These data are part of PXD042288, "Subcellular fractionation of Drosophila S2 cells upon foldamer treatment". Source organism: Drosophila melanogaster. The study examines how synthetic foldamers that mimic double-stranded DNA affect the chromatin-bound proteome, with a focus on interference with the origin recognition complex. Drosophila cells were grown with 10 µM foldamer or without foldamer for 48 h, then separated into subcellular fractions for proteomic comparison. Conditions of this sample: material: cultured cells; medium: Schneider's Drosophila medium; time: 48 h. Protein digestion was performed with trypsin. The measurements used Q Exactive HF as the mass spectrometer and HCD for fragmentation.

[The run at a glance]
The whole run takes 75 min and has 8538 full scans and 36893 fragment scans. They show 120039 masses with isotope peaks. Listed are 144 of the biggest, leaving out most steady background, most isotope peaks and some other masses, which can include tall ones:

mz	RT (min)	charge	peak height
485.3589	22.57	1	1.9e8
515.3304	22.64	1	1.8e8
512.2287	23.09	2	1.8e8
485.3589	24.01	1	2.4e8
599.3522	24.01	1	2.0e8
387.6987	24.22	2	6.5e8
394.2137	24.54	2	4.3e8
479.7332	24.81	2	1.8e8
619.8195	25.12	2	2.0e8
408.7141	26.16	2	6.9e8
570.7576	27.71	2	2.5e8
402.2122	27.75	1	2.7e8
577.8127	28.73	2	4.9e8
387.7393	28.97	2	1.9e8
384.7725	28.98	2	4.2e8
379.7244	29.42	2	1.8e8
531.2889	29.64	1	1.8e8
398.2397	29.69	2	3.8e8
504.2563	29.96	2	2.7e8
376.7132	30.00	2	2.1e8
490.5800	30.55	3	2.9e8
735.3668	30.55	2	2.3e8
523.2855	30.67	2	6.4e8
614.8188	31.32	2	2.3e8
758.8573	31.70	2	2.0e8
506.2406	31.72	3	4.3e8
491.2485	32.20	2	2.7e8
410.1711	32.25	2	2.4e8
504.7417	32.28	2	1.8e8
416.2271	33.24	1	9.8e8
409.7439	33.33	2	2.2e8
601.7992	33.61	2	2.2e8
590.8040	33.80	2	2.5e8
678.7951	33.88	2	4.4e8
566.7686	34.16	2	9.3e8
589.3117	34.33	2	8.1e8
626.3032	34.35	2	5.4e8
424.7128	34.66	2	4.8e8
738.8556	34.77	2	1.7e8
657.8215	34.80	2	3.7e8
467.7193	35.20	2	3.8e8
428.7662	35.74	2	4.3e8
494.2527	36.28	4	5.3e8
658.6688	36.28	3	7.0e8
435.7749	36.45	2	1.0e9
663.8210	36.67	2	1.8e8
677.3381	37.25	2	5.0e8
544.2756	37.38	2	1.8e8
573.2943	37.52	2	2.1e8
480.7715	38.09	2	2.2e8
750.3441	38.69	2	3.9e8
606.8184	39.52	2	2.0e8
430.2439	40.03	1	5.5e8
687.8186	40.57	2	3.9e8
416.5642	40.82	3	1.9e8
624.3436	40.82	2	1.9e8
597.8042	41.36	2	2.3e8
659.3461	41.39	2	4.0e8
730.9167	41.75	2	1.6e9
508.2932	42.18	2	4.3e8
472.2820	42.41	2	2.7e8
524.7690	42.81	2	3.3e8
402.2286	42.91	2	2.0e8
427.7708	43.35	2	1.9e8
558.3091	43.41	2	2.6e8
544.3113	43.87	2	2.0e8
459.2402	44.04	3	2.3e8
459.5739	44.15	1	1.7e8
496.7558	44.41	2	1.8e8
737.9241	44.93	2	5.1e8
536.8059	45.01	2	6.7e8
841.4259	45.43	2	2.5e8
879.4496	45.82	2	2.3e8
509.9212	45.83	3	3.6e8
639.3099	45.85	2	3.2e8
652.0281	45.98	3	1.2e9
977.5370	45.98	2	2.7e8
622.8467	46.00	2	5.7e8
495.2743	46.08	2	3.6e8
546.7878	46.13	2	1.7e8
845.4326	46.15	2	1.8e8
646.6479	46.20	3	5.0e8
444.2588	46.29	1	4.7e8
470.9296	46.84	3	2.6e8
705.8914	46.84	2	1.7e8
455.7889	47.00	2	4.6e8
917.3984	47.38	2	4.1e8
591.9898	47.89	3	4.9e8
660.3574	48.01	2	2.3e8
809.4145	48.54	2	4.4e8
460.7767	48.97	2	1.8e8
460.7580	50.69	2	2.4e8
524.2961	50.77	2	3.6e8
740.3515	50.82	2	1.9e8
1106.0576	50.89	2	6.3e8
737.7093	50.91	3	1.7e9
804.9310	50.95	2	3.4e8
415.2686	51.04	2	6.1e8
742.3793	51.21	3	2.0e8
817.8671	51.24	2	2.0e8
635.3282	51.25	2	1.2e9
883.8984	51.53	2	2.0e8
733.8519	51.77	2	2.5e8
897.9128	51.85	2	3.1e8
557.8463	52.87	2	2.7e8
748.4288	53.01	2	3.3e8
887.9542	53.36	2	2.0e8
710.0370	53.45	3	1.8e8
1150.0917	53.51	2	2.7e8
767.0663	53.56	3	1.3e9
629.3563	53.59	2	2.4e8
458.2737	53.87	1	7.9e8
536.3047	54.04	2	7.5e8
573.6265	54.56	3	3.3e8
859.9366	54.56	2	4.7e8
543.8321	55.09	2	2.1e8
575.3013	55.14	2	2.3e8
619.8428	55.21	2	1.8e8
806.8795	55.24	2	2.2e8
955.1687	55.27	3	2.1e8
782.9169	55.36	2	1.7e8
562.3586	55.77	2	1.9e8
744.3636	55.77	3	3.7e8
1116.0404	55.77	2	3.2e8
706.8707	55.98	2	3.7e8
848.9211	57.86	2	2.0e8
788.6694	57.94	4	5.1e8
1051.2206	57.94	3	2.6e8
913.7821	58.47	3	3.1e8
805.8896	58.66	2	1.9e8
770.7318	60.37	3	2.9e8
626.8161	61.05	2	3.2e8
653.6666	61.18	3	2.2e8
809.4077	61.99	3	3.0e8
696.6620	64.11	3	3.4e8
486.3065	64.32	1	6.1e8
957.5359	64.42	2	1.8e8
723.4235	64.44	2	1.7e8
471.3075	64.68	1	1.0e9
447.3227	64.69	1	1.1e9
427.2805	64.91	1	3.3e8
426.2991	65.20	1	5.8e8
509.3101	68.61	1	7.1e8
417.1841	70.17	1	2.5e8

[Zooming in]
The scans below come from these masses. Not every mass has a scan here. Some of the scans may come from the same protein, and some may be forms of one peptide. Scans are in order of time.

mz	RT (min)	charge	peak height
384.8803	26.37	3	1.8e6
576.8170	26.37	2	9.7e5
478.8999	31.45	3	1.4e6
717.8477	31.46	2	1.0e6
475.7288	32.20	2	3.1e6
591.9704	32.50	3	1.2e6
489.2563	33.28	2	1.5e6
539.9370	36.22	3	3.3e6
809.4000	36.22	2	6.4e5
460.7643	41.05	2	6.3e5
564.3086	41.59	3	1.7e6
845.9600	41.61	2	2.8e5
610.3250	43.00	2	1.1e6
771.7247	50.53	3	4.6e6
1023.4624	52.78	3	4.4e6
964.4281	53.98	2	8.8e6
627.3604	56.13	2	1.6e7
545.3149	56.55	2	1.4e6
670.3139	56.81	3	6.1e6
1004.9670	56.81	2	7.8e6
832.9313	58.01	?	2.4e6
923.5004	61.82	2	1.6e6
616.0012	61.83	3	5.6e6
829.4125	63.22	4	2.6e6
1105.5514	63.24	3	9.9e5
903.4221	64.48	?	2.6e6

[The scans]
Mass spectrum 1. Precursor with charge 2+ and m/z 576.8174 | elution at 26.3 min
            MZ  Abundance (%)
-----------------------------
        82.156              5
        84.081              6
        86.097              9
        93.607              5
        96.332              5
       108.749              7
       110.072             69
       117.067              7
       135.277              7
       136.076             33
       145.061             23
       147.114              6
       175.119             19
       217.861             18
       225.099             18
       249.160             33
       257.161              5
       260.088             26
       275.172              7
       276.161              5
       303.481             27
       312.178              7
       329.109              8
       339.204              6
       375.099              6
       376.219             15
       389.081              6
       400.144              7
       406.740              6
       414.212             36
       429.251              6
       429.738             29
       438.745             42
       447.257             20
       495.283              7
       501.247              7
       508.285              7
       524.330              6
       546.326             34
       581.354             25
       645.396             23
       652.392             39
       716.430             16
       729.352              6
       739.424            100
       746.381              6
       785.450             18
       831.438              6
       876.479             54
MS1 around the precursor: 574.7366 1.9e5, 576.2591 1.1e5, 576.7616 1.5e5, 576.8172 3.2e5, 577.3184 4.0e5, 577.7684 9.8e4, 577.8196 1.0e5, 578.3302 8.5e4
Peak identities: 175.119 y1 +R, 312.178 y2 +H, 524.330 y4 +VI, 581.354 y5 +G, 652.392 y6 +A, 739.424 y7 +S, 876.479 y8 +H, 438.745 y8++, 495.283 y9++ +I, 414.212 b3 +YIH, 501.247 b4 +S, 429.738 y8-H2O++, 249.160 a2, 225.099 int. HS, 86.097 Imm-L/I, 110.072 Imm-H, 136.076 Imm-Y
Possible peptides:
1. YIHSAGVIHR (confidence 0.99)

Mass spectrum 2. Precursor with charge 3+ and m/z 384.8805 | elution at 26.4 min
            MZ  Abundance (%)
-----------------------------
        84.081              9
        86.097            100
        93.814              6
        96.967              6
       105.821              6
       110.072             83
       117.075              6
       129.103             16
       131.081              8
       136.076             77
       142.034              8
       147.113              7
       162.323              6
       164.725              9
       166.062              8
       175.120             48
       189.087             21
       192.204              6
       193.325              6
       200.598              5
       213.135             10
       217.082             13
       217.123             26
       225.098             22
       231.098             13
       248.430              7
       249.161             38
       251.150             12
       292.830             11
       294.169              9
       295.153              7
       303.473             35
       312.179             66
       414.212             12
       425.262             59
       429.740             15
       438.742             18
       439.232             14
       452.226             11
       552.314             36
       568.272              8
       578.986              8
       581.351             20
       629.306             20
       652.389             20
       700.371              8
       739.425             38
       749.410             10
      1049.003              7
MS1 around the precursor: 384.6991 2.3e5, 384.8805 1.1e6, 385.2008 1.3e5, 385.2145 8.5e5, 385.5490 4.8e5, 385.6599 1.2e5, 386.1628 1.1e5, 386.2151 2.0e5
The same neutral mass as scan 1, in a different charge state and at about the same time. Shared peaks include that scan's b3, y1, y2, y5, y6, y7 and y8++.
Peak identities: 175.120 y1 +R, 312.179 y2 +H, 425.262 y3 +I, 213.135 y3++, 581.351 y5 +GV, 652.389 y6 +A, 739.425 y7 +S, 438.742 y8++ +H, 292.830 y8+++, 414.212 b3 +YIH, 629.306 b6 +SAG, 294.169 y2-H2O, 295.153 y2-NH3, 429.740 y8-H2O++, 249.161 a2, 225.098 int. HS, 251.150 int. IH, 86.097 Imm-L/I, 110.072 Imm-H, 136.076 Imm-Y
Possible peptides:
1. YIHSAGVIHR (confidence 0.99)

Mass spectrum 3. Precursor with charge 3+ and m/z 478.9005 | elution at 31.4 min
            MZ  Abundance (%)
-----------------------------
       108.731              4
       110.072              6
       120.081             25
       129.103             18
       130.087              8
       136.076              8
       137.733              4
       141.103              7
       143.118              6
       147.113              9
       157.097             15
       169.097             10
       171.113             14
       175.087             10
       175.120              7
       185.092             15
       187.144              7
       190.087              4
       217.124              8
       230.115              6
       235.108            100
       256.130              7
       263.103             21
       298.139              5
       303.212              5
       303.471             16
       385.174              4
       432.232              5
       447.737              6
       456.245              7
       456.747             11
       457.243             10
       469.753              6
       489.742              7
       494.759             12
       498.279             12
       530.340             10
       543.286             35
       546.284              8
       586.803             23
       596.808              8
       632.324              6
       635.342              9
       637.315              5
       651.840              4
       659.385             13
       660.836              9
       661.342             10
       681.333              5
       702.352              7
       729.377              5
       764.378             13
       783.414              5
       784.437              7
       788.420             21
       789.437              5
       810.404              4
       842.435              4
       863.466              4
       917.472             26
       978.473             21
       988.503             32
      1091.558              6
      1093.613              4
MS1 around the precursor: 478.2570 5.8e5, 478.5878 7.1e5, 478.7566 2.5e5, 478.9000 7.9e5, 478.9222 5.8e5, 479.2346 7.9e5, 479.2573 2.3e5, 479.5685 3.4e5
Peak identities: 147.113 y1 +K, 303.212 y2 +R, 530.340 y4 +QV, 659.385 y5 +E, 788.420 y6 +E, 917.472 y7 +E, 988.503 y8 +A, 494.759 y8++, 543.286 y9++ +P, 586.803 y10++ +S, 263.103 b2 +DF, 129.103 y1-H2O, 130.087 y1-NH3, 235.108 a2, 141.103 int. PA-CO, 157.097 int. SP-CO, 169.097 int. PA, 185.092 int. SP, 256.130 int. SPA, 298.139 int. PAE, 385.174 int. SPAE, 120.081 Imm-F
Possible peptides:
1. DFSPAEEEQVRK (confidence 0.99)

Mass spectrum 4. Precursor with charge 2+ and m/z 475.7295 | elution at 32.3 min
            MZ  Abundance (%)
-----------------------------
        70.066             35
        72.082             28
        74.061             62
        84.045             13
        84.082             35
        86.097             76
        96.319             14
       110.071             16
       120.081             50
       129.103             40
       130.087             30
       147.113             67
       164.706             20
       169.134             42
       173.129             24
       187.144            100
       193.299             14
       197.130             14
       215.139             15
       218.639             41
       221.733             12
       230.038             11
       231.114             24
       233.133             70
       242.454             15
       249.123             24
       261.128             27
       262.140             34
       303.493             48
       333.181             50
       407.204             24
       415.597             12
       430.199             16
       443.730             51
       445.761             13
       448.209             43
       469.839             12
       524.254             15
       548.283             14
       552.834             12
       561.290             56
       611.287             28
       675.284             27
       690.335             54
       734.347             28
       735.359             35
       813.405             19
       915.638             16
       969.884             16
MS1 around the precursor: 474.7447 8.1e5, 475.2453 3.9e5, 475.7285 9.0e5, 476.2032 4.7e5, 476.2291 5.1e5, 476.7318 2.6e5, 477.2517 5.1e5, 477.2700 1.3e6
Peak identities: 147.113 y1 +K, 262.140 y2 +D, 333.181 y3 +A, 448.209 y4 +D, 561.290 y5 +L, 690.335 y6 +E, 261.128 b2 +M[Oxidation]L, 129.103 y1-H2O, 130.087 y1-NH3, 430.199 y4-H2O, 197.130 b2-CH4SO, 233.133 a2, 443.730 precursor-CH4SO++, 84.045 Imm-E-H2O, 84.082 Imm-K-NH3, 86.097 Imm-L/I
Possible peptides:
1. M[Oxidation]LELDADK (confidence 0.99)

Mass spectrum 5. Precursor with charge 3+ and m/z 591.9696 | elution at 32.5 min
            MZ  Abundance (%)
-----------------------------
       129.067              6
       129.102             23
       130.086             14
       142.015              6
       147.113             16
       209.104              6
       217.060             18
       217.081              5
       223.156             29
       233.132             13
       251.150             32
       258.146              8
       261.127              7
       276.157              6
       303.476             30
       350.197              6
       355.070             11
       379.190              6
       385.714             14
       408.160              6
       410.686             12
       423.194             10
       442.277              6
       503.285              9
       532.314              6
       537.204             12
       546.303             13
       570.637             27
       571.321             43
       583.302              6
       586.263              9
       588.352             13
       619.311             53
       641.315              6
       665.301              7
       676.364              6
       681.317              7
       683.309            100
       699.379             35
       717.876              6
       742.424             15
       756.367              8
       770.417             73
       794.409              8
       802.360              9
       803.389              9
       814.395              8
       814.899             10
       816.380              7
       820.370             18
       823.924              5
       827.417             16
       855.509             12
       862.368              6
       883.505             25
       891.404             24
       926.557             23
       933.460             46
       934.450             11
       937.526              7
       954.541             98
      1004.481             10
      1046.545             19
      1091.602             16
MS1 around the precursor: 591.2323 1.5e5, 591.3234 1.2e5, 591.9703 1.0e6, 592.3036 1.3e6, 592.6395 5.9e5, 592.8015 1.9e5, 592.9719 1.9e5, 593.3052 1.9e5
Peak identities: 147.113 y1 +K, 276.157 y2 +E, 423.194 y3 +M[Oxidation], 586.263 y4 +Y, 683.309 y5 +P, 820.370 y6 +H, 410.686 y6++, 891.404 y7 +A, 1004.481 y8 +L, 442.277 b4, 571.321 b5 +E, 699.379 b6 +Q, 350.197 b6++, 770.417 b7 +A, 385.714 b7++, 883.505 b8 +L, 954.541 b9 +A, 1091.602 b10 +H, 546.303 b10++, 676.364 b12++ +PY, 814.395 b14++ +M[Oxidation]E, 129.102 y1-H2O, 130.086 y1-NH3, 258.146 y2-H2O, 619.311 y5-CH4SO, 665.301 y5-H2O, 756.367 y6-CH4SO, 802.360 y6-H2O, 937.526 b9-NH3, 742.424 a7, 855.509 a8, 570.637 precursor-CH4SO+++, 209.104 int. AH, 261.127 int. PY, 408.160 int. PYM[Oxidation], 537.204 int. PYM[Oxidation]E, 814.899 b14++ 13C
Possible peptides:
1. RITAEQALAHPYM[Oxidation]EK (confidence 0.99)

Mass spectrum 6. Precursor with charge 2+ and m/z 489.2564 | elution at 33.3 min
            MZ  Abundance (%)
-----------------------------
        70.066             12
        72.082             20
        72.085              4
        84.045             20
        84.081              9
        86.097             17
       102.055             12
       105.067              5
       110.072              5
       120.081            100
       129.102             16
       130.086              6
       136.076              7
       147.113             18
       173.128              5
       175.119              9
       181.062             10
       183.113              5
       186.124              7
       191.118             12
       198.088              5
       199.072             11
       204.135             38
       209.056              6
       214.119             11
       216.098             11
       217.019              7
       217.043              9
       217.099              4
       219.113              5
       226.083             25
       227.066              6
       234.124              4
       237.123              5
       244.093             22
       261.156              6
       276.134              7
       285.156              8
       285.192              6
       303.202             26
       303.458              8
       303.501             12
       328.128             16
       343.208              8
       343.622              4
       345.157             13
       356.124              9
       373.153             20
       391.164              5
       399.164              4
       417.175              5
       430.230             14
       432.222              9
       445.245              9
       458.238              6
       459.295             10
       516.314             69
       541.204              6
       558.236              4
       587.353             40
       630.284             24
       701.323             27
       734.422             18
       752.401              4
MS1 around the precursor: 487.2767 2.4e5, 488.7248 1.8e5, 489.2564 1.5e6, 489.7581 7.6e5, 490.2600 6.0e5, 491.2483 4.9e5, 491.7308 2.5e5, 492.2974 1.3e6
Peak identities: 147.113 y1 +K, 204.135 y2 +G, 303.202 y3 +V, 459.295 y5 +GV, 516.314 y6 +G, 587.353 y7 +A, 734.422 y8 +F, 244.093 b2 +EN, 391.164 b3 +F, 129.102 y1-H2O, 130.086 y1-NH3, 186.124 y2-H2O, 285.192 y3-H2O, 226.083 b2-H2O, 227.066 b2-NH3, 373.153 b3-H2O, 558.236 b6-H2O, 102.055 a1, 216.098 a2, 191.118 int. FA-CO, 214.119 int. GGV, 219.113 int. FA, 276.134 int. FAG, 285.156 int. AGGV, 72.082 Imm-V, 84.045 Imm-E-H2O, 84.081 Imm-K-NH3, 120.081 Imm-F
Possible peptides:
1. ENFAGGVVGK (confidence 0.99)

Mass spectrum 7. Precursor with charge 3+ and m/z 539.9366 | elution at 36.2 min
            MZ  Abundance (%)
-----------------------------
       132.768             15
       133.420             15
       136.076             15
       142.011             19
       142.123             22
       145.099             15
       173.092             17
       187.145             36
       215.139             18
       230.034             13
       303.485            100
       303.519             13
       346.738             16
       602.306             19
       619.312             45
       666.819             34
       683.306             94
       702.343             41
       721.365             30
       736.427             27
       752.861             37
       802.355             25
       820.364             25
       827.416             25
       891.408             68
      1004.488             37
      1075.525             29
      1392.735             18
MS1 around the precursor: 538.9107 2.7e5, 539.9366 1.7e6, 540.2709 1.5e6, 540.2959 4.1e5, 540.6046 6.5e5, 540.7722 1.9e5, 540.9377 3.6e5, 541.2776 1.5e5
Relative to scan 5, this peptide measures about 156.10 Da lighter. The peaks in common include scan 5's y5, y6, y7 and y8.
Peak identities: 683.306 y5, 820.364 y6 +H, 891.408 y7 +A, 1004.488 y8 +L, 1075.525 y9 +A, 602.306 y10++ +Q, 666.819 y11++ +E, 702.343 y12++ +A, 752.861 y13++ +T, 215.139 b2 +IT, 619.312 y5-CH4SO, 802.355 y6-H2O, 187.145 a2, 145.099 int. TA-CO, 173.092 int. TA, 136.076 Imm-Y
Possible peptides:
1. ITAEQALAHPYM[Oxidation]EK (confidence 0.99)

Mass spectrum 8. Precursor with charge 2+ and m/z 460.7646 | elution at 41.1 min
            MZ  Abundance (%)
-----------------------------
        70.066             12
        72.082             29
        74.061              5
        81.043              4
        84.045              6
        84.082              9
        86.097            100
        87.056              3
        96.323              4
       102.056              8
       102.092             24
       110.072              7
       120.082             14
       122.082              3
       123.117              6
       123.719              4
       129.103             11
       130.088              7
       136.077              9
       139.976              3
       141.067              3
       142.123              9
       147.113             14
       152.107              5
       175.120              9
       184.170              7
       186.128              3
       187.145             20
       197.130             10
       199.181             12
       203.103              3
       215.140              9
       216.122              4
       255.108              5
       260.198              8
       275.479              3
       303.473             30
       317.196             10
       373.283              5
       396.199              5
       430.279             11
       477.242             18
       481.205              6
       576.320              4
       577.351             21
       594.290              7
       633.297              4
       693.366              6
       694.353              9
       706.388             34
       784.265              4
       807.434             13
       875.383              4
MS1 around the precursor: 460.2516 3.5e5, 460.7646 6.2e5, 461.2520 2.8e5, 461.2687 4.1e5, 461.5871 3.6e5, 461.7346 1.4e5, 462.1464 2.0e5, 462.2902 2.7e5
Peak identities: 175.120 y1 +R, 317.196 y3 +AA, 430.279 y4 +L, 577.351 y5 +F, 706.388 y6 +E, 807.434 y7 +T, 215.140 b2 +LT, 197.130 b2-H2O, 187.145 a2, 74.061 Imm-T, 84.045 Imm-E-H2O, 86.097 Imm-L/I, 102.056 Imm-E, 120.082 Imm-F
Possible peptides:
1. LTEFLAAR (confidence 0.99)

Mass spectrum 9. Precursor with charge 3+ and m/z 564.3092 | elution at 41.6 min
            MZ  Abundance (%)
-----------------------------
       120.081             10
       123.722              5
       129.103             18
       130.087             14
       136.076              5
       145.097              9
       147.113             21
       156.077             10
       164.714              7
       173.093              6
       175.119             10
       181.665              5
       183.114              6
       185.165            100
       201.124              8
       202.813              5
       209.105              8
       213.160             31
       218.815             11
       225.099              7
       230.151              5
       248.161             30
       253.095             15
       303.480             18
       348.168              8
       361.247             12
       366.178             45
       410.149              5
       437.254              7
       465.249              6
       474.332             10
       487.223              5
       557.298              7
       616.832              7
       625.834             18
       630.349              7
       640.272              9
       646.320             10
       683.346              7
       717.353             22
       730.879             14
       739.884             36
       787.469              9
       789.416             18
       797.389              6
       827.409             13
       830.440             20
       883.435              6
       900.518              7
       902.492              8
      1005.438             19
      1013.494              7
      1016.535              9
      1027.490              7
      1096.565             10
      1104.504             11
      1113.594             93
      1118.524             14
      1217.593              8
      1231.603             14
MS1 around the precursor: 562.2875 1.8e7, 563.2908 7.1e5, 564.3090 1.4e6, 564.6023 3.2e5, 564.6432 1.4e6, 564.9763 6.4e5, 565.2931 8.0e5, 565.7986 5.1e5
Peak identities: 147.113 y1 +K, 248.161 y2 +T, 361.247 y3 +L, 474.332 y4 +L, 787.469 y7 +NAQ, 902.492 y8 +D, 1016.535 y9 +N, 1113.594 y10 +P, 557.298 y10++, 625.834 y11++ +H, 683.346 y12++ +D, 739.884 y13++ +L, 213.160 b2 +LV, 789.416 b7, 1217.593 b11, 129.103 y1-H2O, 130.087 y1-NH3, 230.151 y2-H2O, 1096.565 y10-NH3, 616.832 y11-H2O++, 730.879 y13-H2O++, 185.165 a2, 225.099 int. DH-CO, 253.095 int. DH, 366.178 int. LDH, 465.249 int. VLDH, 640.272 int. PNDNAQ
Possible peptides:
1. LVLDHPNDNAQLLTK (confidence 0.99)

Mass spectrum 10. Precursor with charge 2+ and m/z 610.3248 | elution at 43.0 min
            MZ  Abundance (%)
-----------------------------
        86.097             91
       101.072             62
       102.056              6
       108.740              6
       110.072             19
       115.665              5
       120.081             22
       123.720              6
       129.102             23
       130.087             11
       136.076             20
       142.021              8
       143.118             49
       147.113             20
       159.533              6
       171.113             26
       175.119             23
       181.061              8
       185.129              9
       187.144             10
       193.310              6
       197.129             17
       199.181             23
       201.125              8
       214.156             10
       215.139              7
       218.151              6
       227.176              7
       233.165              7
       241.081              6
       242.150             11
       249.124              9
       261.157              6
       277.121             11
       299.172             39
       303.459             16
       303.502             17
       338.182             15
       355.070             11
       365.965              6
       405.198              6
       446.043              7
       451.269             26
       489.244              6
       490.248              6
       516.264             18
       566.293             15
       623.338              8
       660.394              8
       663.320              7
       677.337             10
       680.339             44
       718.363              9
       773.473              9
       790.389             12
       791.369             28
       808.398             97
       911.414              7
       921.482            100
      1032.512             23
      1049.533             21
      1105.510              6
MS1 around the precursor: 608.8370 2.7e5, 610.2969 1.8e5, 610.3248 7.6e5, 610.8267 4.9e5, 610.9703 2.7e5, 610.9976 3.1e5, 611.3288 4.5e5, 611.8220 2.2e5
Peak identities: 175.119 y1 +R, 338.182 y2 +Y, 451.269 y3 +I, 566.293 y4 +D, 680.339 y5 +N, 808.398 y6 +Q, 921.482 y7 +I, 1049.533 y8 +Q, 171.113 b2 +GL, 299.172 b3 +Q, 663.320 y5-NH3, 790.389 y6-H2O, 791.369 y6-NH3, 1032.512 y8-NH3, 516.264 y8-H2O++, 143.118 a2, 214.156 int. LQ-CO, 242.150 int. LQ, 86.097 Imm-L/I, 101.072 Imm-Q, 136.076 Imm-Y
Possible peptides:
1. GLQIQNDIYR (confidence 0.99)

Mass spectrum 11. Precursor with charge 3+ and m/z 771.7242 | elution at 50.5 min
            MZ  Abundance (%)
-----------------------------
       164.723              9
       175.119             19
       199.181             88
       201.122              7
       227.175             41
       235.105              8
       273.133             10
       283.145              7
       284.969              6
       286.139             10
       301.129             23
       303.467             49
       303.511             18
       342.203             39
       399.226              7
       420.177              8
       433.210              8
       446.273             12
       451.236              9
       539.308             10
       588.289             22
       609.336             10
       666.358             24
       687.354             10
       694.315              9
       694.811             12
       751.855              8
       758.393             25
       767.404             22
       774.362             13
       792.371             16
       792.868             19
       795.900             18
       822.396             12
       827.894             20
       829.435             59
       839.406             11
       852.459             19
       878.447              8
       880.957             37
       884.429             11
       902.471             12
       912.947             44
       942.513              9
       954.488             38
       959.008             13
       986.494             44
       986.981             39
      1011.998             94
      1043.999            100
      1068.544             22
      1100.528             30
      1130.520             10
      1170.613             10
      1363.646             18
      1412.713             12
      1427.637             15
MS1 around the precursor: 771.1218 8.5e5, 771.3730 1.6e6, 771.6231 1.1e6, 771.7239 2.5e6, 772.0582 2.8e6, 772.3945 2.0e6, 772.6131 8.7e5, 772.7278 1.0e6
Peak identities: 175.119 y1 +R, 446.273 y4 +VAT, 609.336 y5 +Y, 666.358 y6 +G, 767.404 y7 +T, 1130.520 y10 +SEM[Oxidation], 1427.637 y13 +PAE, 792.371 y14++ +R, 827.894 y15++ +A, 884.429 y16++ +L, 912.947 y17++ +G, 986.494 y18++ +F, 1043.999 y19++ +D, 1100.528 y20++ +L, 227.175 b2 +IL, 342.203 b3 +D, 1363.646 y13-CH4SO, 795.900 y15-CH4SO++, 954.488 y18-CH4SO++, 1011.998 y19-CH4SO++, 1068.544 y20-CH4SO++, 199.181 a2, 433.210 int. LDFG, 792.868 y14++ 13C
Possible peptides:
1. ILDFGLARPAESEM[Oxidation]TGYVATR (confidence 0.99)

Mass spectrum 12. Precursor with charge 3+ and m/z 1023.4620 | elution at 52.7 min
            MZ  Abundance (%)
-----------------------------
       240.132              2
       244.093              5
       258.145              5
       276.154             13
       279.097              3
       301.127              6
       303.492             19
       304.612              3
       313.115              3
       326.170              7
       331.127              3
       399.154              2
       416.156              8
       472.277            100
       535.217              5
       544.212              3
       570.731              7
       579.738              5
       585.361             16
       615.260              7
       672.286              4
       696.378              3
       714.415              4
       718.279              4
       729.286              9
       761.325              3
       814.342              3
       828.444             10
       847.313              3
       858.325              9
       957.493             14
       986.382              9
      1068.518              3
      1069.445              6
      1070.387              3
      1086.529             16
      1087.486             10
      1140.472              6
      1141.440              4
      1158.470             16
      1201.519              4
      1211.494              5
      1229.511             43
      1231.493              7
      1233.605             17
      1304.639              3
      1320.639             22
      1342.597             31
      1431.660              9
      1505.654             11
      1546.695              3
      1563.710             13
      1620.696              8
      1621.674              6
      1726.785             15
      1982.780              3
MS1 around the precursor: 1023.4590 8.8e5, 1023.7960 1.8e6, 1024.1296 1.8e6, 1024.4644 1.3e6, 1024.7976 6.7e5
Peak identities: 276.154 y2 +EK, 472.277 y4 +PV, 585.361 y5 +L, 714.415 y6 +E, 828.444 y7 +N, 957.493 y8 +E, 1086.529 y9 +E, 1233.605 y10 +F, 1320.639 y11 +S, 1563.710 y13 +DQ, 1726.785 y14 +Y, 301.127 b2 +YH, 416.156 b3 +D, 729.286 b6 +PTD, 858.325 b7 +E, 986.382 b8 +Q, 544.212 b9++ +T, 1158.470 b10 +A, 579.738 b10++, 1229.511 b11 +A, 615.260 b11++, 1342.597 b12 +L, 1505.654 b13 +Y, 1620.696 b14 +D, 258.145 y2-H2O, 1068.518 y9-H2O, 1431.660 y12-NH3, 1546.695 y13-NH3, 1070.387 b9-NH3, 535.217 b9-H2O++, 1140.472 b10-H2O, 1141.440 b10-NH3, 570.731 b10-H2O++, 1211.494 b11-H2O, 1201.519 a11, 244.093 int. DQ, 279.097 int. YD, 313.115 int. DQS-H2O, 326.170 int. PVE, 331.127 int. DQS, 672.286 int. PTDEQT
Possible peptides:
1. YHDPTDEQTAALYDQSFEENELPVEK (confidence 0.99)

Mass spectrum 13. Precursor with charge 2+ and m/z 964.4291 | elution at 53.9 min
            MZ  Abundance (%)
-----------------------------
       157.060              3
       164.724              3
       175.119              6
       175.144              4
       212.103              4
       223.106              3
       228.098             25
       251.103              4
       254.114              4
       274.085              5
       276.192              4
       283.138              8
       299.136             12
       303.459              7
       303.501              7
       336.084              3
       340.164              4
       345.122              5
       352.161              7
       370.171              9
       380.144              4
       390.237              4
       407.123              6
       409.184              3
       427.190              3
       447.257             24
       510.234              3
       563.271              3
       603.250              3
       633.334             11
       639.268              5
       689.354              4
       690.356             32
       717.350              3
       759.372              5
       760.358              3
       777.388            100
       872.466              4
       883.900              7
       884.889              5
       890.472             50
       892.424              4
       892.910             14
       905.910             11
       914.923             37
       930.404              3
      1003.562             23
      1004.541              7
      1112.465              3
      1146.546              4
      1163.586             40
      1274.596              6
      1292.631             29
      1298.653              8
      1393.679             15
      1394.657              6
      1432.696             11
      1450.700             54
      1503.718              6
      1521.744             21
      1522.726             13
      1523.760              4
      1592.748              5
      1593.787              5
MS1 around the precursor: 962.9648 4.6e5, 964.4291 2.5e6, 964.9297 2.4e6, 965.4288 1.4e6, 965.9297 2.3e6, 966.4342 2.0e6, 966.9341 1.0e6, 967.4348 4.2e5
Peak identities: no ion series assigned
Possible peptides: none found

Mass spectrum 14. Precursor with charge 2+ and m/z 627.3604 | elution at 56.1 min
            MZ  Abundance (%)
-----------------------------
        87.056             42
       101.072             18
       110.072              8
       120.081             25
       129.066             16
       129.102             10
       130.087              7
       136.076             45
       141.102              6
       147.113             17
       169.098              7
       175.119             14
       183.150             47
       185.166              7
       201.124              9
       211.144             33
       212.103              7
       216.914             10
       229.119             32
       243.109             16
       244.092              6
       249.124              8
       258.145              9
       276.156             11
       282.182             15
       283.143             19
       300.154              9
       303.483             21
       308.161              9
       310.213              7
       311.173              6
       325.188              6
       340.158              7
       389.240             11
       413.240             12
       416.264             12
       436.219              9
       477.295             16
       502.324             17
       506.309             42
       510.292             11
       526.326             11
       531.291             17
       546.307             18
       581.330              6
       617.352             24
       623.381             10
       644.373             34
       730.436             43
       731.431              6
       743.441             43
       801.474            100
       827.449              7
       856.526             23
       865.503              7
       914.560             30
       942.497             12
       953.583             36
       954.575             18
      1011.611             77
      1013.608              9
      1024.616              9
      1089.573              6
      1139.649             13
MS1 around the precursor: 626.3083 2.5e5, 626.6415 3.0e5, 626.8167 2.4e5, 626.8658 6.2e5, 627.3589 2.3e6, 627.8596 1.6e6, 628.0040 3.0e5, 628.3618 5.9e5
Peak identities: 147.113 y1 +K, 276.156 y2 +E, 389.240 y3 +L, 502.324 y4 +L, 617.352 y5 +D, 730.436 y6 +I, 801.474 y7 +A, 914.560 y8 +L, 1011.611 y9 +P, 506.309 y9++, 129.066 b2 +GA, 243.109 b3 +N, 340.158 b4 +P, 129.102 y1-H2O, 130.087 y1-NH3, 258.145 y2-H2O, 436.219 b5-NH3, 101.072 a2, 282.182 int. PLA, 283.143 int. ANP, 300.154 int. AID, 325.188 int. NPL, 413.240 int. LAID, 510.292 int. PLAID, 623.381 int. PLAIDL, 87.056 Imm-N
Possible peptides:
1. GANPLAIDLLEK (confidence 0.99)

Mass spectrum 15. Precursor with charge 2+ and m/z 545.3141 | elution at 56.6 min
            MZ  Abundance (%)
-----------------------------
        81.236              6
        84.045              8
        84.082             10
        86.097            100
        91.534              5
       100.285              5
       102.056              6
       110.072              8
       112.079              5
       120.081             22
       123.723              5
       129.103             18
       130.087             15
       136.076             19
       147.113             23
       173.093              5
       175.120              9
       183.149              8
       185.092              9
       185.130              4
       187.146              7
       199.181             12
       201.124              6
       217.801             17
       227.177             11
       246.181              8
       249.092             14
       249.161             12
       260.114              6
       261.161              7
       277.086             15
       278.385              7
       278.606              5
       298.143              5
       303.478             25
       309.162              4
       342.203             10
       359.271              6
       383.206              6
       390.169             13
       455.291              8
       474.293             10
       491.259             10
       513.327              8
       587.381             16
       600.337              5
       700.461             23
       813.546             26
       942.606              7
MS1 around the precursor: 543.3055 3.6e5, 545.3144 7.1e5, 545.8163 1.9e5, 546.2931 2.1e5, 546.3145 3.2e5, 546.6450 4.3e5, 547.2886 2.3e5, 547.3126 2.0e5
Peak identities: 147.113 y1 +K, 246.181 y2 +V, 474.293 y4 +DL, 587.381 y5 +I, 700.461 y6 +L, 813.546 y7 +L, 277.086 b2 +M[Oxidation]E, 390.169 b3 +L, 129.103 y1-H2O, 130.087 y1-NH3, 249.092 a2, 199.181 int. LL-CO, 227.177 int. LL, 342.203 int. LID, 455.291 int. LLID, 84.045 Imm-E-H2O, 84.082 Imm-K-NH3, 86.097 Imm-L/I, 102.056 Imm-E
Possible peptides:
1. M[Oxidation]ELLIDLVK (confidence 0.99)

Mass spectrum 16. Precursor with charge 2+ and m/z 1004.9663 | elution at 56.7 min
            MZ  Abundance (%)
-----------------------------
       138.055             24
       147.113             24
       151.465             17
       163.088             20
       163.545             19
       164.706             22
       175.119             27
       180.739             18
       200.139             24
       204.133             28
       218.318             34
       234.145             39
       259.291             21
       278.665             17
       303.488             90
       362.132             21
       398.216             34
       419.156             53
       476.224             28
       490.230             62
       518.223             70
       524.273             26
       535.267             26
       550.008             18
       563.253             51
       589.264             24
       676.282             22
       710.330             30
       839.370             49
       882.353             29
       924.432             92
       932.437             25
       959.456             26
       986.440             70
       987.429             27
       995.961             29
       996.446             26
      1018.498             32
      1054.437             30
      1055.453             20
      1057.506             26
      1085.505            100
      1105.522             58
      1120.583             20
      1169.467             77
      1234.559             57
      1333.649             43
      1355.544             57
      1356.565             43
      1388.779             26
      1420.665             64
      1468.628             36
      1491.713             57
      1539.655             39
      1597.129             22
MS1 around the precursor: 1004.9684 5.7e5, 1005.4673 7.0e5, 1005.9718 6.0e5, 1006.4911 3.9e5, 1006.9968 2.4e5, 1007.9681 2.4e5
Peak identities: 147.113 y1 +K, 234.145 y2 +S, 535.267 y5 +ATE, 924.432 y8 +PEY, 476.224 b4, 563.253 b5 +S, 710.330 b6 +F, 839.370 b7 +E, 986.440 b8 +F, 1085.505 b9 +V, 1057.506 a9, 995.961 precursor-H2O++, 996.446 precursor-NH3++
Possible peptides:
1. [Gln->pyro-Glu]-QLNHSFEFVPEYATESK (confidence 0.99)

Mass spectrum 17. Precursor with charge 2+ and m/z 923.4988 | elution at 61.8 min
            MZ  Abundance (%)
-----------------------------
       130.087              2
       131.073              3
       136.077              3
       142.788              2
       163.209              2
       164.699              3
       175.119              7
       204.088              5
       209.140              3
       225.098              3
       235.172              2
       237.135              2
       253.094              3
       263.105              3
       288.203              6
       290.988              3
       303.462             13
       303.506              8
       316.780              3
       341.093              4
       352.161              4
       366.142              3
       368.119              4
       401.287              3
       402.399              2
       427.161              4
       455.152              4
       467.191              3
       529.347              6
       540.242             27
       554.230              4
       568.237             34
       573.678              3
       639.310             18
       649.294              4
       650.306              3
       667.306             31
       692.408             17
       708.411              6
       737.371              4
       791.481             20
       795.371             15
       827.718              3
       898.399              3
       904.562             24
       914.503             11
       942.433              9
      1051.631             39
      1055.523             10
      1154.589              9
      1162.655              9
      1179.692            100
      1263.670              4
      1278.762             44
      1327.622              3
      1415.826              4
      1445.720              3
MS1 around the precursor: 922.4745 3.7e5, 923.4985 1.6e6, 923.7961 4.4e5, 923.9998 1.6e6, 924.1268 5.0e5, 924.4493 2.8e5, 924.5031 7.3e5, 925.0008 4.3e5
Peak identities: 175.119 y1 +R, 288.203 y2 +L, 401.287 y3 +I, 529.347 y4 +Q, 692.408 y5 +Y, 791.481 y6 +V, 904.562 y7 +L, 1051.631 y8 +F, 1179.692 y9 +Q, 1278.762 y10 +V, 1415.826 y11 +H, 708.411 y11++, 568.237 b5, 667.306 b6 +V, 795.371 b7 +Q, 942.433 b8 +F, 1055.523 b9 +L, 1154.589 b10 +V, 1445.720 b12 +YQ, 1162.655 y9-NH3, 649.294 b6-H2O, 540.242 a5, 639.310 a6, 914.503 precursor-H2O++, 209.140 int. HV-CO, 225.098 int. DH-CO, 237.135 int. HV, 253.094 int. DH, 352.161 int. DHV, 368.119 int. DDH, 455.152 int. SDDH, 467.191 int. DDHV, 136.077 Imm-Y
Possible peptides:
1. LSDDHVQFLVYQILR (confidence 0.99)

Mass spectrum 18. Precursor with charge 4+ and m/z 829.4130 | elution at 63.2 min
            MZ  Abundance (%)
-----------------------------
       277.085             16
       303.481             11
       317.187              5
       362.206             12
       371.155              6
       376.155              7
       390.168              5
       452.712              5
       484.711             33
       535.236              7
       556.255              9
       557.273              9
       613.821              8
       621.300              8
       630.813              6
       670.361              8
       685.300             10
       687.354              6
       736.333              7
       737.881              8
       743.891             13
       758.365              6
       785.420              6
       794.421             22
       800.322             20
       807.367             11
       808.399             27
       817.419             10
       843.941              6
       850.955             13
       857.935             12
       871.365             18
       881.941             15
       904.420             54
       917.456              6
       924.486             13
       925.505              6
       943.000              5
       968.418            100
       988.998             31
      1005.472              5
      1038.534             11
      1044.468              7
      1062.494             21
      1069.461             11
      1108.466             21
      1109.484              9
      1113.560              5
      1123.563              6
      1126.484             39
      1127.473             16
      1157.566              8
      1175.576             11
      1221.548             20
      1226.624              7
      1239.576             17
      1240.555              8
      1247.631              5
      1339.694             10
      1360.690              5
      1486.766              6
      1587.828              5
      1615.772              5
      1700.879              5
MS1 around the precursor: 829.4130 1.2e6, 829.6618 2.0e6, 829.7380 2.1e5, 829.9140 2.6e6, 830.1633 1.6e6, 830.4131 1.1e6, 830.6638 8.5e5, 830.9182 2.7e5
Peak identities: 556.255 y4, 685.300 y5 +E, 800.322 y6 +D, 871.365 y7 +A, 968.418 y8 +P, 484.711 y8++, 1069.461 y9 +T, 535.236 y9++, 1126.484 y10 +G, 1239.576 y11 +L, 362.206 b3 +TLF, 1247.631 b11, 1360.690 b12 +L, 737.881 b13++ +N, 1587.828 b14 +L, 794.421 b14++, 1700.879 b15 +I, 850.955 b15++, 924.486 b16++ +M[Oxidation], 988.998 b17++ +E, 1038.534 b18++ +V, 1123.563 b20++ +LG, 621.300 y5-CH4SO, 807.367 y7-CH4SO, 904.420 y8-CH4SO, 452.712 y8-CH4SO++, 1005.472 y9-CH4SO, 1108.466 y10-H2O, 1175.576 y11-CH4SO, 1221.548 y11-H2O, 785.420 b14-H2O++, 277.085 int. M[Oxidation]E, 371.155 int. PGTD, 376.155 int. M[Oxidation]EV, 390.168 int. IM[Oxidation]E
Possible peptides:
1. TLFPGTDHIHQLNLIM[Oxidation]EVLGTPADEFM[Oxidation]SR (confidence 0.99)

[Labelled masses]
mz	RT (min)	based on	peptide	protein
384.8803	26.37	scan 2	YIHSAGVIHR	p38b (or a close relative)
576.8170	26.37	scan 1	YIHSAGVIHR	p38b (or a close relative)
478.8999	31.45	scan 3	DFSPAEEEQVRK	SkpA
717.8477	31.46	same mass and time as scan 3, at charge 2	DFSPAEEEQVRK	SkpA
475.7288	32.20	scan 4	M[Oxidation]LELDADK	p38b
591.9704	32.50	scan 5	RITAEQALAHPYM[Oxidation]EK	p38b
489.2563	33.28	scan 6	ENFAGGVVGK	Meltrin
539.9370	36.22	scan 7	ITAEQALAHPYM[Oxidation]EK	p38b
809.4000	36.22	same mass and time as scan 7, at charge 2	ITAEQALAHPYM[Oxidation]EK	p38b
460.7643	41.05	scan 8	LTEFLAAR	Ge-1
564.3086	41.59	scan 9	LVLDHPNDNAQLLTK	Meltrin
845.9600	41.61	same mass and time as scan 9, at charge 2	LVLDHPNDNAQLLTK	Meltrin
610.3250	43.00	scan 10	GLQIQNDIYR	key
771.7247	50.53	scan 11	ILDFGLARPAESEM[Oxidation]TGYVATR	p38b
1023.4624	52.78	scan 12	YHDPTDEQTAALYDQSFEENELPVEK	p38b
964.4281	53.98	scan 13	unknown	-
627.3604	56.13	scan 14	GANPLAIDLLEK	p38b
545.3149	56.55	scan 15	M[Oxidation]ELLIDLVK	Ge-1
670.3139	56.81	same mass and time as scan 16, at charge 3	[Gln->pyro-Glu]-QLNHSFEFVPEYATESK	key
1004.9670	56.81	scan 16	[Gln->pyro-Glu]-QLNHSFEFVPEYATESK	key
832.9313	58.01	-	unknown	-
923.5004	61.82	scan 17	LSDDHVQFLVYQILR	p38b (or a close relative)
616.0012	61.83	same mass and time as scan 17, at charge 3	LSDDHVQFLVYQILR	p38b (or a close relative)
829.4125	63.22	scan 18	TLFPGTDHIHQLNLIM[Oxidation]EVLGTPADEFM[Oxidation]SR	p38b
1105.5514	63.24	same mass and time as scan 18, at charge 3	TLFPGTDHIHQLNLIM[Oxidation]EVLGTPADEFM[Oxidation]SR	p38b
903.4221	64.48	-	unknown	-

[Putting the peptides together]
- Scans 1, 2, 4, 5, 7, 11, 12, 14, 17 and 18: 9 peptides of Mitogen-activated protein kinase p38b (p38b, O61443). These scans cover residues 125-139, 143-152, 169-189, 224-252 and 279-339 of its 365 residues. 2 of the peptides could also come from a close relative.
- Scans 6 and 9: 2 peptides of ADAM metalloprotease (Meltrin, Q6QU65). These scans cover residues 348-372 of its 1407 residues.
- Scans 8 and 15: 2 peptides of Enhancer of mRNA-decapping protein 4 homolog (Ge-1, Q9VKK1). These scans cover residues 898-906 and 975-982 of its 1354 residues.
- Scans 10 and 16: 2 peptides of NF-kappa-B essential modulator (key, Q9GYV5). These scans cover residues 225-241 and 269-278 of its 387 residues.